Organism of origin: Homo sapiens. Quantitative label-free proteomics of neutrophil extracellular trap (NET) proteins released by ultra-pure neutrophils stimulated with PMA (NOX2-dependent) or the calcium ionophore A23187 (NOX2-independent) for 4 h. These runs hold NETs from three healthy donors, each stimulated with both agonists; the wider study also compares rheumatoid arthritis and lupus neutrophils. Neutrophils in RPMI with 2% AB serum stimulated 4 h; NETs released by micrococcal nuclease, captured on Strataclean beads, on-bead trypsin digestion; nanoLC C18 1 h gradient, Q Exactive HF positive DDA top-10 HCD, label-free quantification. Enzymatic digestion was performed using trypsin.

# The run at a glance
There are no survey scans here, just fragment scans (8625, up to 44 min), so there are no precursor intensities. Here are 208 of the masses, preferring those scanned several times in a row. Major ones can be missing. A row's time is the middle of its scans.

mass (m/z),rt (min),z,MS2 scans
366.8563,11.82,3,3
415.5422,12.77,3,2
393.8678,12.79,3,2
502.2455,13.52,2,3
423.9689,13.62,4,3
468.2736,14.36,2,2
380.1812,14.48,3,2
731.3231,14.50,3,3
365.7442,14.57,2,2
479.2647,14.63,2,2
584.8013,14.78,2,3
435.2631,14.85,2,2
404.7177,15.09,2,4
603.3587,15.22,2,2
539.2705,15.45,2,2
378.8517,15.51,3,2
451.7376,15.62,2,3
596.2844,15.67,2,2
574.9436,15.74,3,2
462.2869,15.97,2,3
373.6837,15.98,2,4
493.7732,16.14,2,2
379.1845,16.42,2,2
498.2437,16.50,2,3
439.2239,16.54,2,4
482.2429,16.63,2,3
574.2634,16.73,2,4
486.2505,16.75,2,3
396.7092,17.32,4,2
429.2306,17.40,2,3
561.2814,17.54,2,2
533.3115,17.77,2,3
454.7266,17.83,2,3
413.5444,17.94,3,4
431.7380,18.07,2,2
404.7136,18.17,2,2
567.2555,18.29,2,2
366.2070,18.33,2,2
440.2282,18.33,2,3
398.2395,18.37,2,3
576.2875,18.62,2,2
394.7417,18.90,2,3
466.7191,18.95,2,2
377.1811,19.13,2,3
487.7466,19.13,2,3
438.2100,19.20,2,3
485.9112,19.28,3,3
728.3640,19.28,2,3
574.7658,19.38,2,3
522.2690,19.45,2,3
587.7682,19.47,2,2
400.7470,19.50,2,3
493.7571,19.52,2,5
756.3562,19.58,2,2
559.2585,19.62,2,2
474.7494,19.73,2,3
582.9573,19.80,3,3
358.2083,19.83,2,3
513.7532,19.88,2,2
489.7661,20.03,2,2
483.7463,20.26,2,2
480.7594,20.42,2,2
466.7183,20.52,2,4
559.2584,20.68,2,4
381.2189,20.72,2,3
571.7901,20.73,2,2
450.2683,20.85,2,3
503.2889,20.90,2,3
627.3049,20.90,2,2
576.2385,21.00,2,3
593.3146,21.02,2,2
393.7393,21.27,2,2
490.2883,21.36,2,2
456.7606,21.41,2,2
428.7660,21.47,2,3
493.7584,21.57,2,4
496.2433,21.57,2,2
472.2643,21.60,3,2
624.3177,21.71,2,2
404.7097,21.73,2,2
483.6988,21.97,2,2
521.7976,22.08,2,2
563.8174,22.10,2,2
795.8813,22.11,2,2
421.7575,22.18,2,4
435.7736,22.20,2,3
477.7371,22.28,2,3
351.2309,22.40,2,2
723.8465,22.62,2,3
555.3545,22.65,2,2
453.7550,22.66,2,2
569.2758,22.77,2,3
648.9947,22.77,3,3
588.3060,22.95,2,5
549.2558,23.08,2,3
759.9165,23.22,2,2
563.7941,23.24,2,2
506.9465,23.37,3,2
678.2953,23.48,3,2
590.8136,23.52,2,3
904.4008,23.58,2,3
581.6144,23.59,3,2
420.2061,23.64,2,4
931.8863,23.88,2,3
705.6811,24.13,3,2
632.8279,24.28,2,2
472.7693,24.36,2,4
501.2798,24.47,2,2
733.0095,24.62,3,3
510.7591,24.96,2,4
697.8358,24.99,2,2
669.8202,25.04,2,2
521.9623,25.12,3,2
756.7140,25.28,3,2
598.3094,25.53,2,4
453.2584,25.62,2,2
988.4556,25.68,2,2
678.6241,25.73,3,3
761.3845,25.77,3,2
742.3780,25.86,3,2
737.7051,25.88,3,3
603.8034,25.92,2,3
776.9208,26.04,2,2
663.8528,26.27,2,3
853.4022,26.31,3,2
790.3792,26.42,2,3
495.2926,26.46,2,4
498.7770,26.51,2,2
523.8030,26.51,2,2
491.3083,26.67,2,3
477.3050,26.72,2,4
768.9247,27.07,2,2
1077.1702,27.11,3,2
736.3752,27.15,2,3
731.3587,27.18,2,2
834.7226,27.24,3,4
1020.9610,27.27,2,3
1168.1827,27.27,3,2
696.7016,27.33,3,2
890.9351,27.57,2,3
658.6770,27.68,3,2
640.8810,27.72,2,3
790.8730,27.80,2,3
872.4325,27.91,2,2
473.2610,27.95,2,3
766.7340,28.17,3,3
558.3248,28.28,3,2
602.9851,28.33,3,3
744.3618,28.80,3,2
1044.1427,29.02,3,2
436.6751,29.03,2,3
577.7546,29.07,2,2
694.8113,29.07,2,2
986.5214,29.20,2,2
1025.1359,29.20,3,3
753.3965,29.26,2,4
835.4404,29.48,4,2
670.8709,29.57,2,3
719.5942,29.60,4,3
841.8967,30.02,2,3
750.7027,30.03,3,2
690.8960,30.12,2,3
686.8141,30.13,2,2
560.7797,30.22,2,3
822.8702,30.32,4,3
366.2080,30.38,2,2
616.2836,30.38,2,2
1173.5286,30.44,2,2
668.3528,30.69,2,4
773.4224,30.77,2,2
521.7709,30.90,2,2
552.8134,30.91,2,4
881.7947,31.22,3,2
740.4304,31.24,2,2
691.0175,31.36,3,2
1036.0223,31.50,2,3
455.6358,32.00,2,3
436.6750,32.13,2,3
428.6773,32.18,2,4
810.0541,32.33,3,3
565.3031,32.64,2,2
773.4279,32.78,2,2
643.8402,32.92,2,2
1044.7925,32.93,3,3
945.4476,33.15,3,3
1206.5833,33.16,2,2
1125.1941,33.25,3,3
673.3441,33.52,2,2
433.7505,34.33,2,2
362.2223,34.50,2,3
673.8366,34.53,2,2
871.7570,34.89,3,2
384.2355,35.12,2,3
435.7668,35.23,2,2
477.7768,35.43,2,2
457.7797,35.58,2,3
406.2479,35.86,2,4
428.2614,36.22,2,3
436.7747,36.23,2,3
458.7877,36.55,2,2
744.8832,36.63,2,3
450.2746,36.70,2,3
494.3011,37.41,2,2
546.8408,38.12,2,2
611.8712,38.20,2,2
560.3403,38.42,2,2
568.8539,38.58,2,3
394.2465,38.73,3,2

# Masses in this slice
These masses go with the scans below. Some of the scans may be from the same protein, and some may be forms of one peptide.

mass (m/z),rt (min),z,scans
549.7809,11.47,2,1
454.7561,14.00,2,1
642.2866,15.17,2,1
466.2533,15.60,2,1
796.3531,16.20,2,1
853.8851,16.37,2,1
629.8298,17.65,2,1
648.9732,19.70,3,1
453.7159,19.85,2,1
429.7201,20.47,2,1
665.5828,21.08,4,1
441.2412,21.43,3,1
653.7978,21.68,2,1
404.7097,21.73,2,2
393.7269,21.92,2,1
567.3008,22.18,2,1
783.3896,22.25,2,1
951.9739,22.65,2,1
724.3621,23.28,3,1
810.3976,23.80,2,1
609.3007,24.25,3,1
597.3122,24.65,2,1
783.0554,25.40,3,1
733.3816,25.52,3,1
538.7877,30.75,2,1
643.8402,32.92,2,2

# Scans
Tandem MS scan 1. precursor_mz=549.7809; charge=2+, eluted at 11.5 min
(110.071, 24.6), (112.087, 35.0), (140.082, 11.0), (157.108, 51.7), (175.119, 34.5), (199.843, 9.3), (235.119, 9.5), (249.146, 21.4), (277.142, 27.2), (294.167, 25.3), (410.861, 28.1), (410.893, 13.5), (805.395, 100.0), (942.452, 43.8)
Ions assigned: y1 +R at 175.119, y6 at 805.395, y7 +H at 942.452, b2 +RH at 294.167, y1-H2O at 157.108, b2-NH3 at 277.142, internal HP at 235.119, H immonium at 110.071, R-NH3 immonium at 112.087
Potential peptides: {"RHPQYNQR": "80%"}
From: Cathepsin G (CTSG, P08311), if the peptide is right

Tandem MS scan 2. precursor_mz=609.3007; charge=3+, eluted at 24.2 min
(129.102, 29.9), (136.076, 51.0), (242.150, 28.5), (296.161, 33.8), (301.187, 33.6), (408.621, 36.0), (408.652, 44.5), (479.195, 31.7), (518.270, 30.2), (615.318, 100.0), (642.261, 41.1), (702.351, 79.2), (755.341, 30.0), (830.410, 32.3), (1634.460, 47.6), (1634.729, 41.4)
Ions assigned: y5 at 518.270, y6 +P at 615.318, y7 +S at 702.351, y8 +Q at 830.410, b4 at 479.195, b5 +Y at 642.261, b6 +L at 755.341, internal LQ at 242.150, Y immonium at 136.076
Potential peptides: {"PYM(+15.99)AYLQIQSPAGQSR": "85%"}
From: Cathepsin G (CTSG, P08311)

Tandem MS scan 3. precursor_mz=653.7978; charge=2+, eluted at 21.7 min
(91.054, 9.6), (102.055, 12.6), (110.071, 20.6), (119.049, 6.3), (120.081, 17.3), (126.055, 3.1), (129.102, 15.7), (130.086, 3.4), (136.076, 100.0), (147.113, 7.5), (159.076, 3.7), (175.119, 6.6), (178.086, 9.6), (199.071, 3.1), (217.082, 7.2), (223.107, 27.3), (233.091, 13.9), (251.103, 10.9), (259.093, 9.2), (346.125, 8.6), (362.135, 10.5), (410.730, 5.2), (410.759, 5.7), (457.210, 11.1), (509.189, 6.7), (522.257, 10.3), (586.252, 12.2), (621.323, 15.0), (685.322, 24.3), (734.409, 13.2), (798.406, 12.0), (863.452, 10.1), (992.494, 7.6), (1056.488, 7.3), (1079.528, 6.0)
Ions assigned: y1 +K at 147.113, y3 +M(+15.99)Y at 457.210, y4 +E at 586.252, y5 +V at 685.322, y6 +I at 798.406, y8 +EE at 1056.488, b2 +YS at 251.103, b4 +EE at 509.189, y1-H2O at 129.102, y1-NH3 at 130.086, y4-CH4SO at 522.257, y5-CH4SO at 621.323, y6-CH4SO at 734.409, y7-CH4SO at 863.452, y8-CH4SO at 992.494, y9-CH4SO at 1079.528, b2-H2O at 233.091, b3-H2O at 362.135, a2 at 223.107, internal SE-H2O at 199.071, internal SE at 217.082, internal EE at 259.093, internal SEE at 346.125, E immonium at 102.055, Y immonium at 136.076
Potential peptides: {"YSEEIVEM(+15.99)YK": "99%"}
From: Myosin-9 (MYH9, P35579)

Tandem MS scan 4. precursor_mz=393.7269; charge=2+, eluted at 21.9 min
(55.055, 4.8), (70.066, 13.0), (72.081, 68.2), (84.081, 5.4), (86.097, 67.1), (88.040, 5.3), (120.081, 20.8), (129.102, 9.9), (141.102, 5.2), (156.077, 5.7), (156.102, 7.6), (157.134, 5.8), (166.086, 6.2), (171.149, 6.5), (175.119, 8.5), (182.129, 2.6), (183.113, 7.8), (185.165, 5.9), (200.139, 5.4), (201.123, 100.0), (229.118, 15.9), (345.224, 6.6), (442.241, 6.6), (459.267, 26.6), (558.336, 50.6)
Ions assigned: y1 +R at 175.119, y3 +GL at 345.224, y4 +N at 459.267, y5 +V at 558.336, b2 +DI at 229.118, y4-NH3 at 442.241, a1 at 88.040, a2 at 201.123, V immonium at 72.081, L/I immonium at 86.097
Potential peptides: {"DIVNGLR": "95%"}
From: F-actin-capping protein subunit beta (CAPZB, P47756)

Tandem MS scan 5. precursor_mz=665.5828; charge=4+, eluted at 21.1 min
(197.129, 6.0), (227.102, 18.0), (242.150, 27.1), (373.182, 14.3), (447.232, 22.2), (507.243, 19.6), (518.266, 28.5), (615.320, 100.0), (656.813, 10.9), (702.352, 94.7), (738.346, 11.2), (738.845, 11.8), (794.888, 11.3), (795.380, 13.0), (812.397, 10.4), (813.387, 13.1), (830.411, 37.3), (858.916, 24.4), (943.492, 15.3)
Compared with scan 2, the neutral mass is about 833.42 Da heavier. Recurring here: that scan's y5, y6, y7 and y8.
Ions assigned: y4 at 447.232, y5 +A at 518.266, y6 +P at 615.320, y7 +S at 702.352, y8 +Q at 830.411, y9 +I at 943.492, b3 +ESR at 373.182, b11²⁺ at 656.813, b12²⁺ +Y at 738.346, b13²⁺ +L at 794.888, b14²⁺ +Q at 858.916, y8-H2O at 812.397, y8-NH3 at 813.387, internal LQ at 242.150, b12²⁺ isotope at 738.845
Potential peptides: {"ESRPHSRPYMAYLQIQSPAGQSR": "90%"}
From: Cathepsin G (CTSG, P08311)

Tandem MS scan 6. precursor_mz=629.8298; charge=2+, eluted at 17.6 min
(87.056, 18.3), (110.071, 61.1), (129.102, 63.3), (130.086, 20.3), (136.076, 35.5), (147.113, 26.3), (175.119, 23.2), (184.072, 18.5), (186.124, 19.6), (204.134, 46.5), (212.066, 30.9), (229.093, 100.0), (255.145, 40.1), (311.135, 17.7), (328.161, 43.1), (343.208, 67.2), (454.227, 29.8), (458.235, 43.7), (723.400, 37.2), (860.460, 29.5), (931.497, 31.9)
Ions assigned: y1 +K at 147.113, y2 +G at 204.134, y4 +SY at 454.227, y7 +GIV at 723.400, y8 +H at 860.460, y9 +A at 931.497, b2 +NN at 229.093, b3 +V at 328.161, y1-H2O at 129.102, y1-NH3 at 130.086, y2-H2O at 186.124, b2-NH3 at 212.066, b3-NH3 at 311.135, a1 at 87.056, H immonium at 110.071, Y immonium at 136.076
Potential peptides: {"NNVAHGIVSYGK": "99%"}
From: Cathepsin G (CTSG, P08311)

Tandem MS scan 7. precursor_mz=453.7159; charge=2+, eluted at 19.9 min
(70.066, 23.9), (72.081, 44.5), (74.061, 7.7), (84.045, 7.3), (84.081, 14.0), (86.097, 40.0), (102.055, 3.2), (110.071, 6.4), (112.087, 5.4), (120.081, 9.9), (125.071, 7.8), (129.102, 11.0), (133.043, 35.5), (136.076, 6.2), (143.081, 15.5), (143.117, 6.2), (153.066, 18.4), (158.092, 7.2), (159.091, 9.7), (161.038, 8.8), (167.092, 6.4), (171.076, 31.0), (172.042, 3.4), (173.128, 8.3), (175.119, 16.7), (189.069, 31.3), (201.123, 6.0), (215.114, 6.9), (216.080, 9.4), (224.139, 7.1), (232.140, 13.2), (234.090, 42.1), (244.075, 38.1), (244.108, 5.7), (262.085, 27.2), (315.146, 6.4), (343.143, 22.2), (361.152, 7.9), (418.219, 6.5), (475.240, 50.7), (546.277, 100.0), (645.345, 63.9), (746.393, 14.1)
Ions assigned: y1 +R at 175.119, y2 +G at 232.140, y3 +W at 418.219, y4 +G at 475.240, y5 +A at 546.277, y6 +V at 645.345, y7 +T at 746.393, b2 +C(+57.02)T at 262.085, b3 +V at 361.152, y1-NH3 at 158.092, y2-NH3 at 215.114, b2-H2O at 244.075, b3-H2O at 343.143, a1 at 133.043, a2 at 234.090, internal TV-CO at 173.128, internal TV at 201.123, internal GW at 244.108, internal AGW at 315.146, V immonium at 72.081, T immonium at 74.061, R-NH3 immonium at 112.087, W immonium at 159.091
Potential peptides: {"C(+57.02)TVAGWGR": "99%"}
From: Cathepsin G (CTSG, P08311)

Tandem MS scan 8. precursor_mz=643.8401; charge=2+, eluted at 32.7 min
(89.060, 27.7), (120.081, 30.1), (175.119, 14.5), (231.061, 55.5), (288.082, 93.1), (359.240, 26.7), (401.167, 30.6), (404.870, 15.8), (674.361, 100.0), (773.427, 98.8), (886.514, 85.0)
Ions assigned: y1 +R at 175.119, y3 +AI at 359.240, y5 +WE at 674.361, y6 +V at 773.427, y7 +L at 886.514, b2 +DD at 231.061, b3 +G at 288.082, b4 +L at 401.167
Potential peptides: {"DDGLLVWEAIR": "99%"}
From: Polyunsaturated fatty acid 5-lipoxygenase (ALOX5, P09917)

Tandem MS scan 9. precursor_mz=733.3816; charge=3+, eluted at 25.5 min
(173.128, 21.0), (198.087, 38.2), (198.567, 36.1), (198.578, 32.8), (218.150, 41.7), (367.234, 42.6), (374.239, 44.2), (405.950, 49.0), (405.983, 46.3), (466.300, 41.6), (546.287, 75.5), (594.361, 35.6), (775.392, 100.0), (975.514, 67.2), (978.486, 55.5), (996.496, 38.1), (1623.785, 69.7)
Ions assigned: y2 +AK at 218.150, y4 +GV at 374.239, y6 +GD at 546.287, y8 +TQ at 775.392, y10 +SL at 975.514, b4 at 367.234, b5 +V at 466.300, b6 +Q at 594.361, b10 at 996.496, b10-H2O at 978.486
Potential peptides: {"VPVAVQGEDTVQSLTQGDGVAK": "90%"}
From: Complement C3 (C3, P01024)

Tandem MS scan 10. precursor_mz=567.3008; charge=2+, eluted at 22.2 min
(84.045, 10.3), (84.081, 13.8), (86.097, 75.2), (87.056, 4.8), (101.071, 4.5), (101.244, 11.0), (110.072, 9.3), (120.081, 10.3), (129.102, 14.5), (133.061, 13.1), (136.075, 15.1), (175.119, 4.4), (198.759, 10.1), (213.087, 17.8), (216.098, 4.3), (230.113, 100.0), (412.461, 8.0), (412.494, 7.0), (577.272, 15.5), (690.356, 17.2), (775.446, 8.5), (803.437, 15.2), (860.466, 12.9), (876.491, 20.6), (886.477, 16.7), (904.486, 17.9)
Ions assigned: y1 +N at 133.061, y2 +P at 230.113, b4 at 577.272, b5 +I at 690.356, b6 +L at 803.437, b7 +T at 904.486, y2-NH3 at 213.087, b7-H2O at 886.477, a1 at 101.071, a6 at 775.446, a7 at 876.491, E-H2O immonium at 84.045, L/I immonium at 86.097, N immonium at 87.056, Y immonium at 136.075
Potential peptides: {"QRYEILTPN": "99%"}
From: Myosin-9 (MYH9, P35579) (or a close relative)

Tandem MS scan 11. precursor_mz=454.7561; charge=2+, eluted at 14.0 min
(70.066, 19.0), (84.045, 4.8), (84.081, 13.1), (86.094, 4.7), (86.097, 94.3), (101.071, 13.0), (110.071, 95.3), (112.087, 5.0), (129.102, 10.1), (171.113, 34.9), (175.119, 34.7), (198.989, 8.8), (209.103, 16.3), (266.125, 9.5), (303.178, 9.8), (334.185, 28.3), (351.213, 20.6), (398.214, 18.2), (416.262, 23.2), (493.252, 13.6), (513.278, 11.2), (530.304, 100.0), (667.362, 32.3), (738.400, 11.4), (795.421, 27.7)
Ions assigned: y1 +R at 175.119, y2 +Q at 303.178, y3 +I at 416.262, y4 +N at 530.304, y5 +H at 667.362, y5²⁺ at 334.185, y6 +A at 738.400, y7 +G at 795.421, y7²⁺ at 398.214, b2 +LG at 171.113, b5 +AHN at 493.252, y4-NH3 at 513.278, internal AH at 209.103, internal GAH at 266.125, Q-NH3 immonium at 84.045, L/I immonium at 86.097, Q immonium at 101.071, H immonium at 110.071, R-NH3 immonium at 112.087
Potential peptides: {"LGAHNIQR": "99%"}
From: Cathepsin G (CTSG, P08311)

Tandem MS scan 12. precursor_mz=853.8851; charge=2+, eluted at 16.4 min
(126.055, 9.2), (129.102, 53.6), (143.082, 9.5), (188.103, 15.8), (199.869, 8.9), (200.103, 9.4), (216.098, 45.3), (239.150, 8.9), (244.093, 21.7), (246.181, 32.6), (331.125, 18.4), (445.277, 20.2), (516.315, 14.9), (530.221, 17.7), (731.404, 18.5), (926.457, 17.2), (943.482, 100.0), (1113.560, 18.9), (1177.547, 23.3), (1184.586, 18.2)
Ions assigned: y2 +KV at 246.181, y4 +AQ at 445.277, y5 +A at 516.315, y7 +NT at 731.404, y9 +PD at 943.482, y11 +SM(+15.99) at 1177.547, b2 +NT at 216.098, b3 +D at 331.125, b5 +QA at 530.221, y9-NH3 at 926.457, y12-CH4SO at 1184.586, a2 at 188.103, internal AA at 143.082, internal QA at 200.103, internal DQ at 244.093
Potential peptides: {"NTDQASM(+15.99)PDNTAAQKV": "99%"}
From: Myosin-9 (MYH9, P35579) (or a close relative)

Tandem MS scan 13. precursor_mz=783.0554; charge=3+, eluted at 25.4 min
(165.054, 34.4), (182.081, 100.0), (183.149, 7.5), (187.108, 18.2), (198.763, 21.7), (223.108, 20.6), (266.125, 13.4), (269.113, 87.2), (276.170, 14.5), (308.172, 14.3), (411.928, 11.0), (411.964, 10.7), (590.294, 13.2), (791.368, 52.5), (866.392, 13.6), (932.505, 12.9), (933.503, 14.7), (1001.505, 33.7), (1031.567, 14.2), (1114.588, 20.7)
Ions assigned: y1 +Y at 182.081, y2 +S at 269.113, b6 at 590.294, b9 +SGG at 791.368, b11 +PL at 1001.505, b12 +L at 1114.588, internal VS at 187.108, internal AHG at 266.125, internal FK at 276.170, internal VAH at 308.172
Potential peptides: {"AAFKGDSGGPLLC(+57.02)NNVAHGIVSY": "90%"}
From: Cathepsin G (CTSG, P08311)

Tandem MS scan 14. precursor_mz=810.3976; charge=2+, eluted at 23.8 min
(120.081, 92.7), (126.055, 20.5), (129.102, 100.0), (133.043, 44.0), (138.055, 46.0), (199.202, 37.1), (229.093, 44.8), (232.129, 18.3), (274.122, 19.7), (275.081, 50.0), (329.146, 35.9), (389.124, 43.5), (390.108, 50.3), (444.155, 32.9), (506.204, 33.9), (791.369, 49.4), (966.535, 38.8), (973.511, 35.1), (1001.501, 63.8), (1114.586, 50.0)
Relative to scan 13, this peptide measures about 727.36 Da lighter. Recurring here: that scan's b9, b11 and b12.
Ions assigned: y2 +NV at 232.129, y4 +C(+57.02)N at 506.204, b9 at 791.369, b11 +PL at 1001.501, b12 +L at 1114.586, y3-NH3 at 329.146, a11 at 973.511, internal C(+57.02)NN at 389.124, F immonium at 120.081, C(cam) immonium at 133.043
Potential peptides: {"AAFKGDSGGPLLC(+57.02)NNV": "90%"}
From: Cathepsin G (CTSG, P08311)

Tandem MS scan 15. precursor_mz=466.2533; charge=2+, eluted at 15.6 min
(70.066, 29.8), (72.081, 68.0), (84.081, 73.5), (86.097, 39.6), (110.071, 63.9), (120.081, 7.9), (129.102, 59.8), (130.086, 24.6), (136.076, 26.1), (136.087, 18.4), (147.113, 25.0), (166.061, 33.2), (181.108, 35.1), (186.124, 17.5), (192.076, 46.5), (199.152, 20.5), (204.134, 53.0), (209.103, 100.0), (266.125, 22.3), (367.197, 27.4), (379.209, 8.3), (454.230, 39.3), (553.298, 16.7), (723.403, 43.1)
Compared with scan 6, this peptide measures about 327.15 Da lighter. The peaks in common include scan 6's y1, y2, y4 and y7.
Ions assigned: y1 +K at 147.113, y2 +G at 204.134, y3 +Y at 367.197, y4 +S at 454.230, y5 +V at 553.298, y7 +GI at 723.403, b2 +AH at 209.103, b3 +G at 266.125, b4 +I at 379.209, y1-H2O at 129.102, y1-NH3 at 130.086, y2-H2O at 186.124, a2 at 181.108, V immonium at 72.081, K-NH3 immonium at 84.081, L/I immonium at 86.097, H immonium at 110.071, Y immonium at 136.076
Potential peptides: {"AHGIVSYGK": "99%"}
From: Cathepsin G (CTSG, P08311)

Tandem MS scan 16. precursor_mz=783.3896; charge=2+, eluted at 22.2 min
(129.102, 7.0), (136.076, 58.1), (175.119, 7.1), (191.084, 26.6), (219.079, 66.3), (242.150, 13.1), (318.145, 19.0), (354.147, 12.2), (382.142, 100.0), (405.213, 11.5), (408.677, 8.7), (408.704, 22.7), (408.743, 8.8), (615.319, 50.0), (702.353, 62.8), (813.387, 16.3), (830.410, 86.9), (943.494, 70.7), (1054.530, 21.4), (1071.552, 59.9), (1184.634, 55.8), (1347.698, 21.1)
Against scan 2, this peptide measures about 260.12 Da lighter. Shared peaks include that scan's y6, y7 and y8. Shifted by that mass: that scan's b4 to 219.079 (b2 here), b5 to 382.142 (b3 here).
Ions assigned: y1 +R at 175.119, y6 at 615.319, y7 +S at 702.353, y8 +Q at 830.410, y9 +I at 943.494, y10 +Q at 1071.552, y11 +L at 1184.634, y12 +Y at 1347.698, b2 +M(+15.99)A at 219.079, b3 +Y at 382.142, y8-NH3 at 813.387, y10-NH3 at 1054.530, b3-CH4SO at 318.145, a2 at 191.084, a3 at 354.147, internal LQ at 242.150, internal YLQ at 405.213, Y immonium at 136.076
Potential peptides: {"M(+15.99)AYLQIQSPAGQSR": "99%"}
From: Cathepsin G (CTSG, P08311)

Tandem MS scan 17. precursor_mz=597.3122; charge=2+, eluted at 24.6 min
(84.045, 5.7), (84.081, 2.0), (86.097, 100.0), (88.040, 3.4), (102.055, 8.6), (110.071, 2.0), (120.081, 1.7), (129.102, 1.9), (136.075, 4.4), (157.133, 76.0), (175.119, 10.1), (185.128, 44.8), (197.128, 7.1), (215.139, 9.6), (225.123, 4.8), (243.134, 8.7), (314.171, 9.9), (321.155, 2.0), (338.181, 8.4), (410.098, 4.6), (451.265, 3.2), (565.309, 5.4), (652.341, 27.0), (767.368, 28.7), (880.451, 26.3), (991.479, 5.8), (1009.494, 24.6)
Ions assigned: y1 +R at 175.119, y2 +Y at 338.181, y3 +L at 451.265, y4 +N at 565.309, y5 +S at 652.341, y6 +D at 767.368, y7 +L at 880.451, y8 +E at 1009.494, b2 +AL at 185.128, b3 +E at 314.171, y2-NH3 at 321.155, y8-H2O at 991.479, a2 at 157.133, internal LE-CO at 215.139, internal LE-H2O at 225.123, internal LE at 243.134, E-H2O immonium at 84.045, L/I immonium at 86.097, D immonium at 88.040, E immonium at 102.055, Y immonium at 136.075
Potential peptides: {"ALELDSNLYR": "99%"}
From: Myosin-9 (MYH9, P35579)

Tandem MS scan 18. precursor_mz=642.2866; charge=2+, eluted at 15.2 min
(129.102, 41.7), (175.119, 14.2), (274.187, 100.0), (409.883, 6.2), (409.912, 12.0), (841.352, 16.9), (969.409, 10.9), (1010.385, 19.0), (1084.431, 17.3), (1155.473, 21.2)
Ions assigned: y1 +R at 175.119, y2 +V at 274.187, y6 at 841.352, y7 +Q at 969.409, y8 +D at 1084.431, y9 +A at 1155.473, b8 at 1010.385
Potential peptides: {"KADQC(+57.02)YEDVR": "99%"}
From: Coronin-1A (CORO1A, P31146)

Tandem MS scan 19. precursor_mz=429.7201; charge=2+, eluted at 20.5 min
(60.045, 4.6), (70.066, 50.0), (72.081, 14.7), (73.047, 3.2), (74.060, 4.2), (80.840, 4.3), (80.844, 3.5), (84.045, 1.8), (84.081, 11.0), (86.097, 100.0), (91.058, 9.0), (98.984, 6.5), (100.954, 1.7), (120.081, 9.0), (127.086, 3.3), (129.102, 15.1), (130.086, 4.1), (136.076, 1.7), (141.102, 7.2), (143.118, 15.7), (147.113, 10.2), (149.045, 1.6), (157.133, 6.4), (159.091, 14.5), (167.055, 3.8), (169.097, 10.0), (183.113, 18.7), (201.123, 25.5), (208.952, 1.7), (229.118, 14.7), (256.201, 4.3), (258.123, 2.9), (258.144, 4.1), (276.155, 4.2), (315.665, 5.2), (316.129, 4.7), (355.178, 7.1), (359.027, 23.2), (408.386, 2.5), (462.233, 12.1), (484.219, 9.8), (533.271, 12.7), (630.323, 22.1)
Ions assigned: y1 +K at 147.113, y2 +E at 276.155, y3 +W at 462.233, y4 +A at 533.271, y5 +P at 630.323, y5²⁺ at 315.665, b2 +LD at 229.118, y1-H2O at 129.102, y1-NH3 at 130.086, y2-H2O at 258.144, a2 at 201.123, internal PA-CO at 141.102, internal PA at 169.097, internal AW at 258.123, internal WE at 316.129, internal PAW at 355.178, internal PAWE at 484.219, P immonium at 70.066, E-H2O immonium at 84.045, K-NH3 immonium at 84.081, L/I immonium at 86.097, W immonium at 159.091
Potential peptides: {"LDPAWEK": "99%"}
From: Alpha-actinin-1 (ACTN1, P12814) (or a close relative)

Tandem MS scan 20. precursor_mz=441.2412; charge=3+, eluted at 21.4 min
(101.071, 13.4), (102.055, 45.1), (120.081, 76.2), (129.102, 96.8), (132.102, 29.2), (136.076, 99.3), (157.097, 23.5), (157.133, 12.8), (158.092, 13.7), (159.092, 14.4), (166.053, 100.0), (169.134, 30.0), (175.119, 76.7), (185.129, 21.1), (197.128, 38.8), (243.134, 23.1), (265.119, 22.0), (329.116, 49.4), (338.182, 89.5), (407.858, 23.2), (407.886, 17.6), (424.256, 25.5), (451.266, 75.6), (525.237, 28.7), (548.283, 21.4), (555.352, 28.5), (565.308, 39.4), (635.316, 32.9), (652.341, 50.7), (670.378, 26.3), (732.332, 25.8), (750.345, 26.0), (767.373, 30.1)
Against scan 17, the neutral mass is about 128.09 Da heavier. Shared peaks include that scan's y1, y2, y3, y4, y5 and y6.
Ions assigned: y1 +R at 175.119, y2 +Y at 338.182, y3 +L at 451.266, y4 +N at 565.308, y5 +S at 652.341, y6 +D at 767.373, b5 at 555.352, b6 +D at 670.378, y1-NH3 at 158.092, y4-NH3 at 548.283, y5-NH3 at 635.316, y6-NH3 at 750.345, b4-H2O at 424.256, internal AL-CO at 157.133, internal AL at 185.129, internal LE at 243.134, E immonium at 102.055, Y immonium at 136.076
Potential peptides: {"KALELDSNLYR": "99%"}
From: Myosin-9 (MYH9, P35579)

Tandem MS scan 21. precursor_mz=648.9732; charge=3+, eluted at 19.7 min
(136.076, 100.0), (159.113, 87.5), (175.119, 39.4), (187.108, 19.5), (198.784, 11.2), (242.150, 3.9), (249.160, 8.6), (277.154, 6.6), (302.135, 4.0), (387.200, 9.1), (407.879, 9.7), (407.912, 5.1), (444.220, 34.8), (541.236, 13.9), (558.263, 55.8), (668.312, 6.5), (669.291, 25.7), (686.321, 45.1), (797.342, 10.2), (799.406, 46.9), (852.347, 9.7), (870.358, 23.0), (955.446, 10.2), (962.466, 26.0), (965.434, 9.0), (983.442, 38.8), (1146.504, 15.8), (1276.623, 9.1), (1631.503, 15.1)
Ions assigned: y1 +R at 175.119, y3 +PD at 387.200, y4 +G at 444.220, y5 +N at 558.263, y6 +Q at 686.321, y7 +L at 799.406, y8 +Y at 962.466, y11 +SNI at 1276.623, b2 +SV at 187.108, b3 +D at 302.135, b8 at 870.358, b9 +I at 983.442, b10 +Y at 1146.504, y5-NH3 at 541.236, y6-H2O at 668.312, b8-H2O at 852.347, b9-H2O at 965.434, a2 at 159.113, a9 at 955.446, internal LQ at 242.150, internal IY-CO at 249.160, internal IY at 277.154, Y immonium at 136.076
Potential peptides: {"SVDTEHSNIYLQNGPDR": "99%"}
From: Ceruloplasmin (CP, P00450)

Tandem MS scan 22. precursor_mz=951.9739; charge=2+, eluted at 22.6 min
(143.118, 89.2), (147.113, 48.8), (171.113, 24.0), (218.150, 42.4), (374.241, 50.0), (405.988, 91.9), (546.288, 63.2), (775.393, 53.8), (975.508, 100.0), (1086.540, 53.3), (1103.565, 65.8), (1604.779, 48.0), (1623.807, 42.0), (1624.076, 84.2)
Relative to scan 9, this peptide measures about 295.19 Da lighter. Recurring here: that scan's y2, y4, y6, y8 and y10. Shifted by that mass: that scan's b5 to 171.113 (b2 here).
Ions assigned: y1 +K at 147.113, y2 +A at 218.150, y4 +GV at 374.241, y6 +GD at 546.288, y8 +TQ at 775.393, y10 +SL at 975.508, y11 +Q at 1103.565, y16 at 1604.779, b2 +AV at 171.113, y11-NH3 at 1086.540, a2 at 143.118
Potential peptides: {"AVQGEDTVQSLTQGDGVAK": "99%"}
From: Complement C3 (C3, P01024)

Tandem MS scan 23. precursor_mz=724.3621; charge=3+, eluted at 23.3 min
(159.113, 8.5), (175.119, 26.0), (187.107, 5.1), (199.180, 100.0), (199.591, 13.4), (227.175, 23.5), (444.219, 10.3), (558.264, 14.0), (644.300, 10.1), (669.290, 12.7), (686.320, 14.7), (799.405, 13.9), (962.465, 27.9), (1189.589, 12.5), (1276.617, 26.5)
Compared with scan 21, the neutral mass is about 226.17 Da heavier. Shared peaks include scan 21's y1, y4, y5, y6, y7, y8 and y11.
Ions assigned: y1 +R at 175.119, y4 +GPD at 444.219, y5 +N at 558.264, y6 +Q at 686.320, y7 +L at 799.405, y8 +Y at 962.465, y10 +NI at 1189.589, y11 +S at 1276.617, b2 +LI at 227.175, y6-NH3 at 669.290, a2 at 199.180, internal SV-CO at 159.113, internal SV at 187.107
Potential peptides: {"LISVDTEHSNIYLQNGPDR": "99%"}
From: Ceruloplasmin (CP, P00450)

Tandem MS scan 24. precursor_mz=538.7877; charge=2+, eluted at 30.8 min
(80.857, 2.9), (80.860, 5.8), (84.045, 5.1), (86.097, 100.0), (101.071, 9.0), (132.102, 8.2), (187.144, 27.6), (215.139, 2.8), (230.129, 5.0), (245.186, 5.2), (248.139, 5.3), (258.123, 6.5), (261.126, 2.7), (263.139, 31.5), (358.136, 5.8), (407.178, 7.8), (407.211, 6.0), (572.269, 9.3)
Ions assigned: y1 +L at 132.102, y2 +L at 245.186, b2 +TI at 215.139, b5 +QND at 572.269, a2 at 187.144, internal IM(+15.99) at 261.126, internal QND at 358.136, Q-NH3 immonium at 84.045, L/I immonium at 86.097, Q immonium at 101.071
Potential peptides: {"TIQNDIM(+15.99)LL": "55%"}
From: Cathepsin G (CTSG, P08311), if the peptide is right

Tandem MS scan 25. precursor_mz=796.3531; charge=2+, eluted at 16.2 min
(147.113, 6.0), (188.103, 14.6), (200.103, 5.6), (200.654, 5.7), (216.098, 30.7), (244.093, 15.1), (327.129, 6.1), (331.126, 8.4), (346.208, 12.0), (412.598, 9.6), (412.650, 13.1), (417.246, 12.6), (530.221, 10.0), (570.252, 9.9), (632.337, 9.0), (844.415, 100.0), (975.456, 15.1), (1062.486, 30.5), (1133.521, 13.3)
Relative to scan 12, this peptide measures about 115.06 Da lighter. The peaks in common include that scan's b2, b3 and b5. Shifted by that mass: scan 12's y11 to 1062.486 (y10 here).
Ions assigned: y1 +K at 147.113, y3 +AQ at 346.208, y4 +A at 417.246, y6 +NT at 632.337, y8 +PD at 844.415, y9 +M at 975.456, y10 +S at 1062.486, y11 +A at 1133.521, b2 +NT at 216.098, b3 +D at 331.126, b5 +QA at 530.221, a2 at 188.103, internal QA at 200.103, internal DQ at 244.093, internal PDN at 327.129, internal PDNTAA at 570.252
Potential peptides: {"NTDQASMPDNTAAQK": "99%"}
From: Myosin-9 (MYH9, P35579) (or a close relative)

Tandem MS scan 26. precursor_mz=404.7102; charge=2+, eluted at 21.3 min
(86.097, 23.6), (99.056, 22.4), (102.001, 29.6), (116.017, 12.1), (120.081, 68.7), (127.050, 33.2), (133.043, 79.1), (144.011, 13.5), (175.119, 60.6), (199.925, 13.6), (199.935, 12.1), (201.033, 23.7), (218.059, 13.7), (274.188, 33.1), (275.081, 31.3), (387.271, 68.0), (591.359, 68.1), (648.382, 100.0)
Ions assigned: y1 +R at 175.119, y2 +V at 274.188, y3 +L at 387.271, y5 +GF at 591.359, y6 +G at 648.382, b2 +C(+57.02)G at 218.059, b3 +G at 275.081, a1 at 133.043, L/I immonium at 86.097, F immonium at 120.081
Potential peptides: {"C(+57.02)GGFLVR": "99%"}
From: Cathepsin G (CTSG, P08311)

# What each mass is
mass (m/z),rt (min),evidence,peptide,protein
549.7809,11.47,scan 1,RHPQYNQR (uncertain),"CTSG, if the peptide is right"
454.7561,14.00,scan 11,LGAHNIQR,CTSG
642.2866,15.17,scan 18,KADQC(+57.02)YEDVR,CORO1A
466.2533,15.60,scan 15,AHGIVSYGK,CTSG
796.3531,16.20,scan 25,NTDQASMPDNTAAQK,MYH9 (or a close relative)
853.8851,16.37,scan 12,NTDQASM(+15.99)PDNTAAQKV,MYH9 (or a close relative)
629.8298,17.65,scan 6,NNVAHGIVSYGK,CTSG
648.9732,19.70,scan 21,SVDTEHSNIYLQNGPDR,CP
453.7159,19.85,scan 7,C(+57.02)TVAGWGR,CTSG
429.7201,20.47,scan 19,LDPAWEK,ACTN1 (or a close relative)
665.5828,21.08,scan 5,ESRPHSRPYMAYLQIQSPAGQSR,CTSG
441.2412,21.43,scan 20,KALELDSNLYR,MYH9
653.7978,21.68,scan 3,YSEEIVEM(+15.99)YK,MYH9
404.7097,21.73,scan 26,C(+57.02)GGFLVR,CTSG
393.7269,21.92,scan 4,DIVNGLR,CAPZB
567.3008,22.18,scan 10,QRYEILTPN,MYH9 (or a close relative)
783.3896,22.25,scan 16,M(+15.99)AYLQIQSPAGQSR,CTSG
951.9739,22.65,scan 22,AVQGEDTVQSLTQGDGVAK,C3
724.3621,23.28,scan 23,LISVDTEHSNIYLQNGPDR,CP
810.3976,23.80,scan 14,AAFKGDSGGPLLC(+57.02)NNV,CTSG
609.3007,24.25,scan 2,PYM(+15.99)AYLQIQSPAGQSR,CTSG
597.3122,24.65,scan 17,ALELDSNLYR,MYH9
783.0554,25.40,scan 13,AAFKGDSGGPLLC(+57.02)NNVAHGIVSY,CTSG
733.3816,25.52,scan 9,VPVAVQGEDTVQSLTQGDGVAK,C3
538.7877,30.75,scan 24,TIQNDIM(+15.99)LL (uncertain),"CTSG, if the peptide is right"
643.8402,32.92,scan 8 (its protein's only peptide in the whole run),DDGLLVWEAIR,ALOX5 (rests on one peptide)

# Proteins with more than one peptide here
- Scans 2, 5, 6, 7, 11, 13, 14, 15, 16 and 26: 10 peptides of Cathepsin G (CTSG, P08311). These scans cover residues 26-55, 74-81, 142-149 and 195-219 of its 255 residues. Scans 1 and 24 may belong here too.
- Scans 3, 10, 12, 17, 20 and 25: 6 peptides of Myosin-9 (MYH9, P35579). These scans cover residues 130-139, 359-374, 719-727 and 745-755 of its 1960 residues. 3 of the peptides could also come from a close relative.
- Scans 9 and 22: 2 peptides of Complement C3 (C3, P01024). These scans cover residues 387-408 of its 1663 residues.
- Scans 21 and 23: 2 peptides of Ceruloplasmin (CP, P00450). These scans cover residues 44-62 of its 1065 residues.